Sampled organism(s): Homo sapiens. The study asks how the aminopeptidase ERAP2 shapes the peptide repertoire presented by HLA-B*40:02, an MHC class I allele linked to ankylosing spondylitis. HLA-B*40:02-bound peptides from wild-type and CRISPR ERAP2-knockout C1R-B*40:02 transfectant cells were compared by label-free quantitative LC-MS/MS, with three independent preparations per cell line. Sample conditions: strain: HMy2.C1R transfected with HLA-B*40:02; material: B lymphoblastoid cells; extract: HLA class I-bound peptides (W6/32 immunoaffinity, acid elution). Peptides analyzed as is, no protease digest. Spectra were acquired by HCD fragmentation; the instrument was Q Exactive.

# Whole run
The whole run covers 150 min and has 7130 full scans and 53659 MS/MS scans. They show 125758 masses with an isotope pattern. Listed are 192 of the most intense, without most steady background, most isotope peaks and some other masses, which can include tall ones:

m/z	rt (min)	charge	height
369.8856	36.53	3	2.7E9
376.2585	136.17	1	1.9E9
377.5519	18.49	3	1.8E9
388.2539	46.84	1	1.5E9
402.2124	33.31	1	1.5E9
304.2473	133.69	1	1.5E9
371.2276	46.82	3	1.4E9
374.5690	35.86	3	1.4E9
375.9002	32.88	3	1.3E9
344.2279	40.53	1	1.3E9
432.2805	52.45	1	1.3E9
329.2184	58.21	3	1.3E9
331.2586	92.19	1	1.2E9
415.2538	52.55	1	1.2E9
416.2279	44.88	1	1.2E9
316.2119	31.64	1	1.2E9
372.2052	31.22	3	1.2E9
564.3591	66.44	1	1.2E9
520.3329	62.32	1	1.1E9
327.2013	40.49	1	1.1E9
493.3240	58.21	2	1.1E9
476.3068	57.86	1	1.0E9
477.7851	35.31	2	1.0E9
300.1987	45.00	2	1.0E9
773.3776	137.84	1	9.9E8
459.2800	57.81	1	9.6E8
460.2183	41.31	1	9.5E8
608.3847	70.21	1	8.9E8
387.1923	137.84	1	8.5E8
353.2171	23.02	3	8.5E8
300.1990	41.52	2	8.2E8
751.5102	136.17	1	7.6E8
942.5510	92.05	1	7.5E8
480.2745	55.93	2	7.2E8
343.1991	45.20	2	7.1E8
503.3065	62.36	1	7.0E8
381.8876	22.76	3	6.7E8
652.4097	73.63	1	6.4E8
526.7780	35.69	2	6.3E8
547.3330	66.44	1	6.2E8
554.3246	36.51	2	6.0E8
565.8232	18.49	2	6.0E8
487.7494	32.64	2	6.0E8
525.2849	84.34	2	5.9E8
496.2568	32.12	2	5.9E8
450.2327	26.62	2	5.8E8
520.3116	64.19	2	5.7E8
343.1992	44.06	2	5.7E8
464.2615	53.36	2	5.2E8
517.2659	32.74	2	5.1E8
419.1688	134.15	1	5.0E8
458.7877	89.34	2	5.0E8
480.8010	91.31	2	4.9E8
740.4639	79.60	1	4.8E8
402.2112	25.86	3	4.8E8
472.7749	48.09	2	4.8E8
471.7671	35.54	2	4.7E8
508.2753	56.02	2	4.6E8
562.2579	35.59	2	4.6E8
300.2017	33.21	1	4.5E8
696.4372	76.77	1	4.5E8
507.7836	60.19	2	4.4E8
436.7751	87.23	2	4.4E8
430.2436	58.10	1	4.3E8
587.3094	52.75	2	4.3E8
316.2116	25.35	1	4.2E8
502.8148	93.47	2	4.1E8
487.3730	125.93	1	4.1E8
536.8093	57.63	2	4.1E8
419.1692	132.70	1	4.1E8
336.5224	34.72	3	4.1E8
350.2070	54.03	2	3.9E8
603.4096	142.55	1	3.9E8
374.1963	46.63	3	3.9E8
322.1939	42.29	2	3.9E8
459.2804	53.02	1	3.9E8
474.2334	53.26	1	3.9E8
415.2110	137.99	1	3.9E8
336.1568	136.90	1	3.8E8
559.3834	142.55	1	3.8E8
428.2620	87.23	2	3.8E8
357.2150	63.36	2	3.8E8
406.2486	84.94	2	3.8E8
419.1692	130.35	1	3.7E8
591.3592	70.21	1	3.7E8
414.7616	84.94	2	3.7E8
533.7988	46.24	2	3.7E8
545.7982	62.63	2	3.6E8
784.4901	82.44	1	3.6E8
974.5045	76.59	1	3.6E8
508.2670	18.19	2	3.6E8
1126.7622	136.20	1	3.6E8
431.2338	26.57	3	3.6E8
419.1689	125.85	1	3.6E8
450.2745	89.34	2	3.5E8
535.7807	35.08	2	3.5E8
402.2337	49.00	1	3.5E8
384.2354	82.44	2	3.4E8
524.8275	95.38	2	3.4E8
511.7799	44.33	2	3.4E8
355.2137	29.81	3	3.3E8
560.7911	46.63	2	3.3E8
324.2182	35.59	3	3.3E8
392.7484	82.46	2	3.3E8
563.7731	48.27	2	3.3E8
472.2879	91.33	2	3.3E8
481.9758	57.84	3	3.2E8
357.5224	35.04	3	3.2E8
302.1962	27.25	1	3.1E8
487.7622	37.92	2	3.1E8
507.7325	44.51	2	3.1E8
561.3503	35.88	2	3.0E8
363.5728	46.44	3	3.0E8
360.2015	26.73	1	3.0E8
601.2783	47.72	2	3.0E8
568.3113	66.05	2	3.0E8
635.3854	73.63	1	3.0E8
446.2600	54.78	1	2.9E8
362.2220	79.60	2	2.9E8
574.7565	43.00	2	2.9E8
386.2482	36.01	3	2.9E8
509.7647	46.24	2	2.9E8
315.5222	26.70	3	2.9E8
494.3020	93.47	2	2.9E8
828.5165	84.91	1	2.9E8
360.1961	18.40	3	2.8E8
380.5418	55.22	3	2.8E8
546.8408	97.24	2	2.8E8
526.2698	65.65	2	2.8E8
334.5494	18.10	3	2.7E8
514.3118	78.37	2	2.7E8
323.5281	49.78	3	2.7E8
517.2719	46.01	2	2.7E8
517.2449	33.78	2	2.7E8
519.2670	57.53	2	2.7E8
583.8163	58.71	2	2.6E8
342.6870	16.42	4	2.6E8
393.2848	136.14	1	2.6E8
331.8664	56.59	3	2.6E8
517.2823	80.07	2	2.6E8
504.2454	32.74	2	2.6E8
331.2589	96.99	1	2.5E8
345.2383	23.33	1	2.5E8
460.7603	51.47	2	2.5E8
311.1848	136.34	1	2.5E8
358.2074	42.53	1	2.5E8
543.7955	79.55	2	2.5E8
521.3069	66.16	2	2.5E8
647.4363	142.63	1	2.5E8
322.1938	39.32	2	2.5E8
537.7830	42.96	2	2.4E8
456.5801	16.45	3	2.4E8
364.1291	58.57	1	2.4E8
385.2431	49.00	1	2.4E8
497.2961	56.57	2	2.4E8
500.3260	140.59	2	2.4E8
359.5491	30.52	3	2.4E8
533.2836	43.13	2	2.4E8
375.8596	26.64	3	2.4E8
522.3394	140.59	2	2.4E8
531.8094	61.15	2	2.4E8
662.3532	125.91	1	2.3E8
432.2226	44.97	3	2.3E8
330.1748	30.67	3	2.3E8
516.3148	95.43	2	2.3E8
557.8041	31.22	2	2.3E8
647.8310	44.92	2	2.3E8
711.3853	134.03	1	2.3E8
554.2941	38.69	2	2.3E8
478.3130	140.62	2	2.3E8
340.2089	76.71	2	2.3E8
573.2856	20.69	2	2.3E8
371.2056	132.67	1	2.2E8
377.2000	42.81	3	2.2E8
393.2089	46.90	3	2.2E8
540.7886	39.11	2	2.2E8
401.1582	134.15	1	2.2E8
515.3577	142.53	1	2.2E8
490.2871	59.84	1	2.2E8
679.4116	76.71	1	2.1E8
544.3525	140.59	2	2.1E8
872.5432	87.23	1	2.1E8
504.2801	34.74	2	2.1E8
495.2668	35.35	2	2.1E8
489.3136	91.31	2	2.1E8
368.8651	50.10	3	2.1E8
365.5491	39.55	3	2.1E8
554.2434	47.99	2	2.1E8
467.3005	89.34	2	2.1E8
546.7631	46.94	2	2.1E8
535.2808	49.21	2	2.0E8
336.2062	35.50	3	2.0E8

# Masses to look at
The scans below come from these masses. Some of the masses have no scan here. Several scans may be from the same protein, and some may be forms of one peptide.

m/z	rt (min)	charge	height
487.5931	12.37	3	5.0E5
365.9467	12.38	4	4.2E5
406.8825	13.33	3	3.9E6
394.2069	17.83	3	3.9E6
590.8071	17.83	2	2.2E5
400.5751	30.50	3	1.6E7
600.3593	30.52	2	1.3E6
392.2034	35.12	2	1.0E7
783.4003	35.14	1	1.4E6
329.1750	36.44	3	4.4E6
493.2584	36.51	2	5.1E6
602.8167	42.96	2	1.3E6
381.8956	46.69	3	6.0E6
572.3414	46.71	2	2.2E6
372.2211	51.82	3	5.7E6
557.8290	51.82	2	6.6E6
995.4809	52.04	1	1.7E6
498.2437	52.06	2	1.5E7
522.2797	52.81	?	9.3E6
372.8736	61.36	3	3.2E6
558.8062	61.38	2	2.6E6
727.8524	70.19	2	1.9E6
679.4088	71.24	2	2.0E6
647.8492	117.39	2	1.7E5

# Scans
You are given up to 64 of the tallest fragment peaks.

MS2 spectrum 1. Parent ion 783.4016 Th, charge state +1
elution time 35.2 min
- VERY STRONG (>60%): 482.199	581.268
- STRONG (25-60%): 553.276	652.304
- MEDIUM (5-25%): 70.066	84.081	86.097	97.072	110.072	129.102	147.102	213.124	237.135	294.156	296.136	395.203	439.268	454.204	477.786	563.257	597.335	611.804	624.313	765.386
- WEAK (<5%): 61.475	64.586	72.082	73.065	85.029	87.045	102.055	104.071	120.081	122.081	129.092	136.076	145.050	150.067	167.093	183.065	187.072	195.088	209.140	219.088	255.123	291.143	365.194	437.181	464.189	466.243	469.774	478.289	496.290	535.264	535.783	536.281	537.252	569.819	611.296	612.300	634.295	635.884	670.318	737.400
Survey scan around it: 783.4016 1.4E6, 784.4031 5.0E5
Peaks accounted for: imm V = 72.082, imm L/I = 86.097, imm E = 102.055, imm H = 110.072, int(GH-28) = 167.093, b2 = 187.072, int(GH) = 195.088, int(HV-28) = 209.140, int(HV) = 237.135, int(GHV) = 294.156, int(TGH) = 296.136, int(GHVA) = 365.194, int(TGHV) = 395.203, y4 = 439.268, a5 = 454.204, b5-18 = 464.189, b5 = 482.199, y5 = 496.290, a6 = 553.276, b6-18 = 563.257, b6 = 581.268, y6 = 597.335, a7 = 624.313, b7-18 = 634.295, b7 = 652.304, prec-18 = 765.386
Proposed peptide: GETGHVAI (0.99)

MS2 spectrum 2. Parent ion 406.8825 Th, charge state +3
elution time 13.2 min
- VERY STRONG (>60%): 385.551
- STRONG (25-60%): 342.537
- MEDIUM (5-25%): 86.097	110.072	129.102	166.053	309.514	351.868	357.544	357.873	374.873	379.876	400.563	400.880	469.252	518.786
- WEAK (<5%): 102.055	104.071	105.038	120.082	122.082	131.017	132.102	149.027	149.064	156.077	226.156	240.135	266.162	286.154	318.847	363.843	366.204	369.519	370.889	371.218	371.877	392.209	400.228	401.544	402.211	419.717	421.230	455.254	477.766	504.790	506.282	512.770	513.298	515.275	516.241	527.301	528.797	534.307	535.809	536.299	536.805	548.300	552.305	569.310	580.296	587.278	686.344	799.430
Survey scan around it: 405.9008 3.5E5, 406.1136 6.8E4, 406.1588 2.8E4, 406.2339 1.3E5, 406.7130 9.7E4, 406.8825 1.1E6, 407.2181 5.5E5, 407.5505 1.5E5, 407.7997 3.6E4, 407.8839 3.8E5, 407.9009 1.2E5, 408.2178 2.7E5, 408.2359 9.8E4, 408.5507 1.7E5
Peaks accounted for: imm E = 102.055, y1 = 166.053, b2 = 286.154, prec-64(3+) = 385.551, prec-18(3+) = 400.880, b6-17(2+) = 419.717, b7-17(2+) = 469.252, b7(2+) = 477.766, b8-17(2+) = 518.786, b8(2+) = 527.301
Proposed peptide: RERERQVVM[Oxidation] (0.80)

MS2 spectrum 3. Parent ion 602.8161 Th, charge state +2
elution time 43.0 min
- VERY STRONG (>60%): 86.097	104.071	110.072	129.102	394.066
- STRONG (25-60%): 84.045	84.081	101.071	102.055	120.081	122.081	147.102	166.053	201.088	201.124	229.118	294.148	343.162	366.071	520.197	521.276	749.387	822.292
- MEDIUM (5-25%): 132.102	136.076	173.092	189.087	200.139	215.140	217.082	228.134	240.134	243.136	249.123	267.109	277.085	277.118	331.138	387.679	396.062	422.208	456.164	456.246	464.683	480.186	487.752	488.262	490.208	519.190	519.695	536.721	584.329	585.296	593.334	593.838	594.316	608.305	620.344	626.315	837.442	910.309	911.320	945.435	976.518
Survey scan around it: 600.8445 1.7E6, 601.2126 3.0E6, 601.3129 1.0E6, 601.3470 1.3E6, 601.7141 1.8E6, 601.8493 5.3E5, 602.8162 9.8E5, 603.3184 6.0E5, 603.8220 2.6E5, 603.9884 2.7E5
Peaks accounted for: imm E-18 = 84.045, imm K-17 = 84.081, imm L/I = 86.097, imm Q = 101.071, imm E = 102.055, y1 = 166.053, a2 = 201.124, b2 = 229.118, y2-17 = 277.118, y2 = 294.148, b3 = 343.162, y3 = 422.208, b4 = 456.246, y4 = 521.276, y5 = 620.344, y6 = 749.387, y8 = 976.518
Proposed peptide: VENIEVVQKM[Oxidation] (0.99)

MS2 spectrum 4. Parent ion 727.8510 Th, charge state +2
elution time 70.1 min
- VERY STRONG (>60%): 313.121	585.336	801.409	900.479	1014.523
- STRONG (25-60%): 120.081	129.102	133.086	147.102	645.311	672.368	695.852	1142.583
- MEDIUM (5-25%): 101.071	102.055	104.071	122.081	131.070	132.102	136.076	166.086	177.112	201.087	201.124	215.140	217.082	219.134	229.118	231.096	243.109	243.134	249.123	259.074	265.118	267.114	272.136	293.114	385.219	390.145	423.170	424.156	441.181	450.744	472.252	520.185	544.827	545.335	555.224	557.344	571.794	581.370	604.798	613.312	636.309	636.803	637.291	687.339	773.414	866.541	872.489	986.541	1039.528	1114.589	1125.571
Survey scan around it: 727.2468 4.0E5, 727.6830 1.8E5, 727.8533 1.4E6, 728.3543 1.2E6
Peaks accounted for: imm Q = 101.071, imm E = 102.055, imm F = 120.081, y1 = 166.086, int(IS) = 201.124, int(SE) = 217.082, int(DI) = 229.118, int(NQ) = 243.109, y2-64 = 249.123, b2 = 272.136, y2 = 313.121, b3 = 385.219, int(NQM[Oxidation]) = 390.145, y3-18 = 423.170, y3-17 = 424.156, y3 = 441.181, b8(2+) = 450.744, b4 = 472.252, y4 = 555.224, a5 = 557.344, b10(2+) = 571.794, b5 = 585.336, b11-18(2+) = 636.309, b11-17(2+) = 636.803, b11(2+) = 645.311, b6 = 672.368, prec-64(2+) = 695.852, a7 = 773.414, b7 = 801.409, a8 = 872.489, b8 = 900.479, b9 = 1014.523, a10 = 1114.589, b10 = 1142.583
Proposed peptide: RDISISEVNQM[Oxidation]F (0.99)

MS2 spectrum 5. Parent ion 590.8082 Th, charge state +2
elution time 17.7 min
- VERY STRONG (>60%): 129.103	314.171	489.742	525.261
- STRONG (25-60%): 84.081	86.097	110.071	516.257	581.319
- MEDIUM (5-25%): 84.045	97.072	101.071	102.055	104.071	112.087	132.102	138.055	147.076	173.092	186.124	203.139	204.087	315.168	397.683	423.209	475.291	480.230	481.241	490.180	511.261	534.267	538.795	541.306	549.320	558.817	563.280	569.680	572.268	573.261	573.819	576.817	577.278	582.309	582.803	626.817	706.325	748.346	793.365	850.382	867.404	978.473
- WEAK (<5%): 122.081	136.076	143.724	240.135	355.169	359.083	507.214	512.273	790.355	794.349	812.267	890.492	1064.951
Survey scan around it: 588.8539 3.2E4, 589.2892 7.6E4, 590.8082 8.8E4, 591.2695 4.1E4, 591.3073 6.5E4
Peaks accounted for: imm E-18 = 84.045, imm K-17 = 84.081, imm L/I = 86.097, imm E = 102.055, imm H = 110.071, imm R-17 = 112.087, y1 = 132.102, int(GK) = 186.124, y2 = 203.139, b3 = 423.209, y5 = 475.291, b4 = 480.230, b9(2+) = 489.742, b10-18(2+) = 516.257, b10(2+) = 525.261, b5 = 577.278, b6 = 706.325, b7 = 793.365, b8 = 850.382, b9 = 978.473
Proposed peptide: REHGPESGKAL (0.99)

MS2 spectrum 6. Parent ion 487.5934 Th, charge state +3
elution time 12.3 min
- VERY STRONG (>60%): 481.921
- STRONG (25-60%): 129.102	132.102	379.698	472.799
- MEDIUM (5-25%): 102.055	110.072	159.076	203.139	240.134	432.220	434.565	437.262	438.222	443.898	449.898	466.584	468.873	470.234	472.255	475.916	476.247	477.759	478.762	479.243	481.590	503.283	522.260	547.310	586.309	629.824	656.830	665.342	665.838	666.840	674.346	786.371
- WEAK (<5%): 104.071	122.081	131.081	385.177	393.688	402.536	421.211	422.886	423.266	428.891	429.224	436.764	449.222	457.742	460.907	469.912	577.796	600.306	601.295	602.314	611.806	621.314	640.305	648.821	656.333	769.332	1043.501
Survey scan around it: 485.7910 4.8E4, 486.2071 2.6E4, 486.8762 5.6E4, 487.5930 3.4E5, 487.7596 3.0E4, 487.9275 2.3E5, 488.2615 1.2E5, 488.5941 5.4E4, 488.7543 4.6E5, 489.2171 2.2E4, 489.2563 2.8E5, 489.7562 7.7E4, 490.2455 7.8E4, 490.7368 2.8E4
Peaks accounted for: imm E = 102.055, int(SA-28) = 131.081, y1 = 132.102, int(SA) = 159.076, y2 = 203.139, b2-18 = 240.134, b6-17(2+) = 385.177, b6(2+) = 393.688, b7-17(2+) = 449.222, b7(2+) = 457.742, prec-18(3+) = 481.590, prec-17(3+) = 481.921, b8(2+) = 522.260, y5 = 547.310, b9-17(2+) = 577.796, b9(2+) = 586.309, y10(2+) = 602.314, b10-17(2+) = 621.314, b10(2+) = 629.824, b5-17 = 640.305, b11-18(2+) = 656.333, b11-17(2+) = 656.830, b11(2+) = 665.342, b11(2+)+i = 665.838, y11(2+) = 666.840, b6 = 786.371, b8 = 1043.501
Proposed peptide: KERENEKEKSAL (0.99)

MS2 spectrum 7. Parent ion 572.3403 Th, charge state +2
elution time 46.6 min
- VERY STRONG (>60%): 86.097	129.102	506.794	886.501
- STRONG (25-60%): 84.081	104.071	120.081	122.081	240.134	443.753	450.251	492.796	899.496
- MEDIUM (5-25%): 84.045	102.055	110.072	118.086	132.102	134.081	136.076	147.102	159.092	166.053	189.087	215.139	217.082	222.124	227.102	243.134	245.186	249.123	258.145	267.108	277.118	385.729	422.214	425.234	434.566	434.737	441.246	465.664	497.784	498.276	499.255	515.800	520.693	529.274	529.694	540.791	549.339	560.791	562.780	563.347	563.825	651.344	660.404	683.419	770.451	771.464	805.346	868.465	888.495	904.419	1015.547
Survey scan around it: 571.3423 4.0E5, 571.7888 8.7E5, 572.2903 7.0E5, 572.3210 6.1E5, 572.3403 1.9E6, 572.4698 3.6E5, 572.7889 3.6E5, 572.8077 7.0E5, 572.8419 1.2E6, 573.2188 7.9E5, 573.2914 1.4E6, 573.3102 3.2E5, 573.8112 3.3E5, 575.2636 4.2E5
Peaks accounted for: imm E-18 = 84.045, imm K-17 = 84.081, imm L/I = 86.097, imm E = 102.055, y1 = 132.102, b2-18 = 240.134, y2 = 245.186, b2 = 258.145, b6(2+) = 385.729, b7-18(2+) = 441.246, b7(2+) = 450.251, b8-18(2+) = 497.784, b8-17(2+) = 498.276, b8(2+) = 506.794, b4 = 529.274, prec-17(2+) = 563.825, b6 = 770.451, b7 = 899.496
Proposed peptide: KERDLKEIL (0.98)

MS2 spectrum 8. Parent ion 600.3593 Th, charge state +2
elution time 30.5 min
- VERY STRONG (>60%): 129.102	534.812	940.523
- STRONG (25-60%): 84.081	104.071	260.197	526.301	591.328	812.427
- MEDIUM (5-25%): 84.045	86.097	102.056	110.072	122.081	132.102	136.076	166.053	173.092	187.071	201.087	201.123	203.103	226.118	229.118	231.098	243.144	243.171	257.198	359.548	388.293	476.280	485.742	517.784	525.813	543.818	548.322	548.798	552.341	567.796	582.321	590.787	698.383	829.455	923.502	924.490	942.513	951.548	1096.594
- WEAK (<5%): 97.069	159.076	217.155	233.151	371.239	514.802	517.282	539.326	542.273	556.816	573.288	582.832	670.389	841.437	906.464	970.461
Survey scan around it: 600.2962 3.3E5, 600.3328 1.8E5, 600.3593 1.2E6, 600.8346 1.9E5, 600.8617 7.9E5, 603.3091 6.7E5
Peaks accounted for: imm E-18 = 84.045, imm K-17 = 84.081, imm L/I = 86.097, imm E = 102.056, y1 = 132.102, y2-17 = 243.171, y2 = 260.197, int(NKK) = 371.239, y3 = 388.293, b9-18(2+) = 525.813, b9-17(2+) = 526.301, b9(2+) = 534.812, y9(2+) = 543.818, a6 = 670.389, b6 = 698.383, b7 = 812.427, b8-17 = 923.502, b8 = 940.523
Proposed peptide: LGLERENKKL (0.90)

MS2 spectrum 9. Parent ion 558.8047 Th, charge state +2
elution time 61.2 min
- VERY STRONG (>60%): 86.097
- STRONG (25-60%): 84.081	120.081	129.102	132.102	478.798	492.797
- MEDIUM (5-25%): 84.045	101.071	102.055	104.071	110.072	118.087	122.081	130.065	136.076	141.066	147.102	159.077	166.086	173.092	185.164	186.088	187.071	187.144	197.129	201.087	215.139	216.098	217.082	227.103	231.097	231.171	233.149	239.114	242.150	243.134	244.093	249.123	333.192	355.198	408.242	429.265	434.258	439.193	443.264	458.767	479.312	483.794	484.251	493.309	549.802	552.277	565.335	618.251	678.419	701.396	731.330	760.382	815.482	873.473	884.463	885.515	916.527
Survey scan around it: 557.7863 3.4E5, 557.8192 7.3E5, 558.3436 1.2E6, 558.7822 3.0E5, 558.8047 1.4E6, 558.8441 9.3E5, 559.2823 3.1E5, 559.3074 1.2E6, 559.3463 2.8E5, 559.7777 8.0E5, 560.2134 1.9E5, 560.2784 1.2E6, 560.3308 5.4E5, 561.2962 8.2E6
Peaks accounted for: imm E-18 = 84.045, imm K-17 = 84.081, imm L/I = 86.097, imm E = 102.055, imm H = 110.072, imm F = 120.081, y1 = 132.102, a2 = 173.092, b2 = 201.087, y2-18 = 215.139, int(ET) = 231.097, y2 = 233.149, int(TH) = 239.114, int(FT) = 249.123, int(KGF) = 333.192, y7(2+) = 408.242, b4 = 439.193, y8(2+) = 458.767, b9-18(2+) = 484.251, prec-18(2+) = 549.802, b5 = 552.277, y5 = 565.335, y6 = 678.419, y7 = 815.482, b8 = 884.463, y8 = 916.527
Proposed peptide: AETHIKGFTL (0.99)

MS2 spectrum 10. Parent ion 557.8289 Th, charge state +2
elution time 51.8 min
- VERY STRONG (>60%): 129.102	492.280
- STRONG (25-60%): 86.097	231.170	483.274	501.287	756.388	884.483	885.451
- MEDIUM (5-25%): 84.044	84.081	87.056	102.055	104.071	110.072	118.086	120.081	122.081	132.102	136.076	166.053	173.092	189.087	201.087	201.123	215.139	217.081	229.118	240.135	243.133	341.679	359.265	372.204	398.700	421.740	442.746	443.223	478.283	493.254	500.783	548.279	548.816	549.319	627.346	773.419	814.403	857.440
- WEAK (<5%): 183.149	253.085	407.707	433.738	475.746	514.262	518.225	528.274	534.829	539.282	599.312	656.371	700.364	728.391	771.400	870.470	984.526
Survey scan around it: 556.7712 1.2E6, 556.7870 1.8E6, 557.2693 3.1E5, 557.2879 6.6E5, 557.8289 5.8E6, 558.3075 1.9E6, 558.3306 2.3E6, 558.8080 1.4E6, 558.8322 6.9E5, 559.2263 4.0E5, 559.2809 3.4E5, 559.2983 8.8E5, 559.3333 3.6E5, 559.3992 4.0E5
Peaks accounted for: imm E-18 = 84.044, imm K-17 = 84.081, imm L/I = 86.097, imm E = 102.055, y1 = 132.102, a2 = 201.123, int(EL-28) = 215.139, b2 = 229.118, y2 = 231.170, int(EL) = 243.133, y3 = 359.265, b7-18(2+) = 433.738, b7(2+) = 442.746, b8-18(2+) = 483.274, b8(2+) = 492.280, b4 = 514.262, int(EREL) = 528.274, prec-18(2+) = 548.816, prec-18(2+)+i = 549.319, b5 = 627.346, a6 = 728.391, b6 = 756.388, b7 = 884.483
Proposed peptide: VERELEKVL (0.99)

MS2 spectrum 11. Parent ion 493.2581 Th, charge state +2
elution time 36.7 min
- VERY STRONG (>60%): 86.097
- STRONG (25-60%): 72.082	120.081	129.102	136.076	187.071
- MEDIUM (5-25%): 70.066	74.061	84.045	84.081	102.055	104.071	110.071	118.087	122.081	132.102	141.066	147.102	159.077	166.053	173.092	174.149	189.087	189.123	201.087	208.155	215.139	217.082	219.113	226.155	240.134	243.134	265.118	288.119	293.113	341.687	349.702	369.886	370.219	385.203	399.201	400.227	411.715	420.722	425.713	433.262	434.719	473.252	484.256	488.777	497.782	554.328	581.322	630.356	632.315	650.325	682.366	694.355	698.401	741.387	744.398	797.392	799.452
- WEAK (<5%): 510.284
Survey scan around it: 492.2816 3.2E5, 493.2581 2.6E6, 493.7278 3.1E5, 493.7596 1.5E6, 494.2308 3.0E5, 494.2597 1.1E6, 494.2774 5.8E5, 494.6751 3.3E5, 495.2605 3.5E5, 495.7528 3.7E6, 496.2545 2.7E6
Peaks accounted for: imm P = 70.066, imm V = 72.082, imm T = 74.061, imm E-18 = 84.045, imm K-17 = 84.081, imm E = 102.055, imm H = 110.071, y1 = 118.087, imm F = 120.081, a2 = 159.077, b2 = 187.071, y2 = 189.123, b3 = 288.119, y6(2+) = 349.702, b7(2+) = 399.201, y7(2+) = 400.227, b8-18(2+) = 425.713, b8(2+) = 434.719, y4 = 473.252, prec-18(2+) = 484.256, int(PKHF) = 510.284, int(PKHFA) = 581.322, b6-18 = 632.315, b6 = 650.325, y6 = 698.401, b7 = 797.392, y7 = 799.452
Proposed peptide: GETPKHFAV (0.99)

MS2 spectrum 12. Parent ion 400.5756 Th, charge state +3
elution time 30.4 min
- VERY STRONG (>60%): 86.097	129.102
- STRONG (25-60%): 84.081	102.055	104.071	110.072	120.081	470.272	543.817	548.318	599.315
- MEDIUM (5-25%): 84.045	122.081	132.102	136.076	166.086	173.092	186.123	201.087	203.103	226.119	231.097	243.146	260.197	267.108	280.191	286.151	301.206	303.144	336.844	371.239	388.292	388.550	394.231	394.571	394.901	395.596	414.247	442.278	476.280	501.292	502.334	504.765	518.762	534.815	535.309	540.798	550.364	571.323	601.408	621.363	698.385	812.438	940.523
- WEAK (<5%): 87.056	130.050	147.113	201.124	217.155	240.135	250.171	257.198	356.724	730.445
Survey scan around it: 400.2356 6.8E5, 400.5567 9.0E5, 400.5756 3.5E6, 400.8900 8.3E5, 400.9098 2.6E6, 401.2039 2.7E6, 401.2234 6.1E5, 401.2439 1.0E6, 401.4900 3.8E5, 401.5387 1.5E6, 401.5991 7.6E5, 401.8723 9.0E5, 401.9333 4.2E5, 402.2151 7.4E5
Peaks accounted for: imm E-18 = 84.045, imm K-17 = 84.081, imm L/I = 86.097, imm N = 87.056, imm E = 102.055, y1 = 132.102, y2 = 260.197, b2 = 286.151, y5(2+) = 301.206, y6-18(2+) = 356.724, a3 = 371.239, y3 = 388.292, prec-18(3+) = 394.571, prec-17(3+) = 394.901, a4 = 442.278, b4 = 470.272, y4 = 502.334, b9(2+) = 534.815, a5 = 571.323, b5 = 599.315, y5 = 601.408, b6 = 698.385, y6 = 730.445, b8 = 940.523
Proposed peptide: REIAEVNKKL (0.99)

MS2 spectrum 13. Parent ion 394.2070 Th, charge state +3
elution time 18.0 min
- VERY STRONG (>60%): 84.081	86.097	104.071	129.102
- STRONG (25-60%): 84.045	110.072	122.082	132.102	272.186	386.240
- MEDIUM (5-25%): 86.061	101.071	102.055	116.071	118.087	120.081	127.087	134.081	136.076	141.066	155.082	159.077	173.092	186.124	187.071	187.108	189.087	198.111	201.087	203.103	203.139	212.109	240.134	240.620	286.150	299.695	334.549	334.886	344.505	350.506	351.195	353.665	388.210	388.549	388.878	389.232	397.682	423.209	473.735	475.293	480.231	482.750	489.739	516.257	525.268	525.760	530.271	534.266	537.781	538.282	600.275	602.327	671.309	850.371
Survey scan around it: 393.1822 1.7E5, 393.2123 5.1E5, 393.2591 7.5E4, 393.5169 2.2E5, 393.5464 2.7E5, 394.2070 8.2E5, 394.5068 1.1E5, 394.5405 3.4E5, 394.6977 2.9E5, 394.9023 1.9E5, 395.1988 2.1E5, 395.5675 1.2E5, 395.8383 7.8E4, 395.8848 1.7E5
Same neutral mass as scan 5, at another charge and at about the same time. Shared peaks include that scan's b3, b4, b8, b9(2+), y1, y2 and y5.
Peaks accounted for: imm E-18 = 84.045, imm K-17 = 84.081, imm L/I = 86.097, imm E = 102.055, imm H = 110.072, y1 = 132.102, b3-18(2+) = 203.103, y2 = 203.139, b3(2+) = 212.109, b4(2+) = 240.620, b2 = 286.150, y7(2+) = 351.195, b6(2+) = 353.665, prec-18(3+) = 388.210, b3 = 423.209, y5 = 475.293, b4 = 480.231, b9(2+) = 489.739, b10-18(2+) = 516.257, b8 = 850.371
Proposed peptide: REHGPESGKAL (0.99)

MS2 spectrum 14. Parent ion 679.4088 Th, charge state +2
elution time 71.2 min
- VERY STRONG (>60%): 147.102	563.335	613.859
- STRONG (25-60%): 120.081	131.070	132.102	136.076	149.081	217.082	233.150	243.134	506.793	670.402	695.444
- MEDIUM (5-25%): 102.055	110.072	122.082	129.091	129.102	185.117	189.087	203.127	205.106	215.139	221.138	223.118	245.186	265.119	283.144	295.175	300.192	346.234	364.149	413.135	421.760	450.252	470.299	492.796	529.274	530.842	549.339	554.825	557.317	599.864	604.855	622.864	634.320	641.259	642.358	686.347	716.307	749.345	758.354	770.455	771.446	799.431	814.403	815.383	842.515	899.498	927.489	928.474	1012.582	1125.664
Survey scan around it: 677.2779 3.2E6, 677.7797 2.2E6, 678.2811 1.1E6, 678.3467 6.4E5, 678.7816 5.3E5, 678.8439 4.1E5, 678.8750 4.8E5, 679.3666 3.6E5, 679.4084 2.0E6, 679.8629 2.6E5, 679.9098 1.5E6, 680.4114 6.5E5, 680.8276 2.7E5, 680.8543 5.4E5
Against scan 7, the neutral mass is about 214.14 Da heavier. Recurring here: that scan's b4, b6, b7, b7(2+), b8(2+) and y1.
Peaks accounted for: imm E = 102.055, y1 = 132.102, y2-18 = 215.139, y2 = 233.150, y3 = 346.234, b7(2+) = 450.252, b8(2+) = 506.793, b4 = 529.274, b9-17(2+) = 554.825, b9(2+) = 563.335, b10-18(2+) = 604.855, b10(2+) = 613.859, b5 = 642.358, prec-18(2+) = 670.402, b6 = 770.455, b7 = 899.498, b8 = 1012.582, b9 = 1125.664
Proposed peptide: KERDLKEILTL (0.99)

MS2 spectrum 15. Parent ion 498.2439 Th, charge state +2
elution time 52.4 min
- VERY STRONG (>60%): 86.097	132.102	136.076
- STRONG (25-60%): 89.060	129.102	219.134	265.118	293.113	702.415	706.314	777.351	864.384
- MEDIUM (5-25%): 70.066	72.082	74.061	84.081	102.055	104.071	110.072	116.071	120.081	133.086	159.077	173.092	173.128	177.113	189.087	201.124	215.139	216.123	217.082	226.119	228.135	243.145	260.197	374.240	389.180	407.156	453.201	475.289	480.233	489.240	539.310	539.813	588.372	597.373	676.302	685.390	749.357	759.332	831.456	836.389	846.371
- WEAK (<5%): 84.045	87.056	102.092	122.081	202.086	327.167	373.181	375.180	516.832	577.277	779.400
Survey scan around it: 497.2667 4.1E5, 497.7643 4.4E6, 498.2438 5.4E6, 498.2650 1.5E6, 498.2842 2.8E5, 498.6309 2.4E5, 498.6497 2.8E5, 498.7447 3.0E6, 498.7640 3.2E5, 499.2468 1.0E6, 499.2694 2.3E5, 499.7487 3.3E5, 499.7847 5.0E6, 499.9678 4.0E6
Peaks accounted for: imm E-18 = 84.045, imm L/I = 86.097, imm E = 102.055, imm F = 120.081, y1 = 132.102, int(AS) = 159.077, a2 = 189.087, y2-18 = 201.124, b2 = 217.082, y2 = 219.134, b3 = 373.181, b7(2+) = 389.180, prec-18(2+) = 489.240, b5 = 577.277, b6 = 706.314, a7 = 749.357, b7 = 777.351, y7 = 779.400, a8 = 836.389, b8-18 = 846.371, b8 = 864.384
Proposed peptide: SERFGEASL (0.99)

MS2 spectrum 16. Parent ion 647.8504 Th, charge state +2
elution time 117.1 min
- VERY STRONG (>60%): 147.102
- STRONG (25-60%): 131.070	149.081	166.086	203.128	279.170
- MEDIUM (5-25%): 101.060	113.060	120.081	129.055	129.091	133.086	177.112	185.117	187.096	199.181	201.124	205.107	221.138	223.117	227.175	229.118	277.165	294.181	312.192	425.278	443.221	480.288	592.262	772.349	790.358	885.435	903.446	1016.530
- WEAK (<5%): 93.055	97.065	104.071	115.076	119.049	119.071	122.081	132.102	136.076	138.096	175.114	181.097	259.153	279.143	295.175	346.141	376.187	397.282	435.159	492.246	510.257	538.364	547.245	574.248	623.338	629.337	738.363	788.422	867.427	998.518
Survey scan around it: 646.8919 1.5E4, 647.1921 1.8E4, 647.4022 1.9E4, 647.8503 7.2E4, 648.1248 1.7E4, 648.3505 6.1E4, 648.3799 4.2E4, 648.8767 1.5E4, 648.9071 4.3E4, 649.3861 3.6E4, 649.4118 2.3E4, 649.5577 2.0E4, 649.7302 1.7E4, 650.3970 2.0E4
Peaks accounted for: imm F = 120.081, y1 = 166.086, a2 = 201.124, b2 = 229.118, y2 = 279.170, int(PTI-18) = 294.181, int(PTI) = 312.192, b3 = 376.187, int(PTII) = 425.278, int(PTIIL) = 538.364, b5-18 = 574.248, b5 = 592.262, b7-18 = 772.349, b7 = 790.358, b8-18 = 885.435, b8 = 903.446, b9-18 = 998.518, b9 = 1016.530
Proposed peptide: VEFSEPTIILF (0.99)

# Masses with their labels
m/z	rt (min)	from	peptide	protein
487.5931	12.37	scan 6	KERENEKEKSAL	MAP7D1
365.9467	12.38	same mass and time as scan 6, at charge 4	KERENEKEKSAL	MAP7D1
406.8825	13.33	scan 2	RERERQVVM[Oxidation] (uncertain)	IPO4, if the peptide is right
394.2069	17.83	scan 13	REHGPESGKAL	ZSCAN25
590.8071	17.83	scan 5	REHGPESGKAL	ZSCAN25
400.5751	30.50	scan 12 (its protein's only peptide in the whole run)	REIAEVNKKL	MED30 (rests on one peptide)
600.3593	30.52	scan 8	LGLERENKKL	-
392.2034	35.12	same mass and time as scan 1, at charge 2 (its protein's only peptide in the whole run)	GETGHVAI	CNBP (rests on one peptide)
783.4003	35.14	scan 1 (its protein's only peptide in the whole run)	GETGHVAI	CNBP (rests on one peptide)
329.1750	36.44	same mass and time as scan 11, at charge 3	GETPKHFAV	IPO4
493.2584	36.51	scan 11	GETPKHFAV	IPO4
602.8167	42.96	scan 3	VENIEVVQKM[Oxidation]	LRPPRC
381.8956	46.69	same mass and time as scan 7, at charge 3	KERDLKEIL	APPL1
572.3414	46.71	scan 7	KERDLKEIL	APPL1
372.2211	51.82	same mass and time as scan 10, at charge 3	VERELEKVL	RMND5A
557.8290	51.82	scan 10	VERELEKVL	RMND5A
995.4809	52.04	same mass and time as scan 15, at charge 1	SERFGEASL	ZSCAN25
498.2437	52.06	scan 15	SERFGEASL	ZSCAN25
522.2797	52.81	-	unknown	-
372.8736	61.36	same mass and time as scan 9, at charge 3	AETHIKGFTL	LRPPRC
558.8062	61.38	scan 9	AETHIKGFTL	LRPPRC
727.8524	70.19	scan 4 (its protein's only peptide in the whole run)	RDISISEVNQM[Oxidation]F	PIGP (rests on one peptide)
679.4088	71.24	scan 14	KERDLKEILTL	APPL1
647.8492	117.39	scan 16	VEFSEPTIILF	CRYBG1

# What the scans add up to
- Scans 3 and 9: 2 peptides of Leucine-rich PPR motif-containing protein, mitochondrial (LRPPRC, P42704). These scans cover residues 1093-1102 and 1155-1164 of its 1394 residues.
- Scans 5, 13 and 15: 2 peptides of Zinc finger and SCAN domain-containing protein 25 (ZSCAN25, Q6NSZ9). These scans cover residues 103-113 and 293-301 of its 544 residues.
- Scans 7 and 14: 2 peptides of DCC-interacting protein 13-alpha (APPL1, Q9UKG1). These scans cover residues 119-129 of its 709 residues.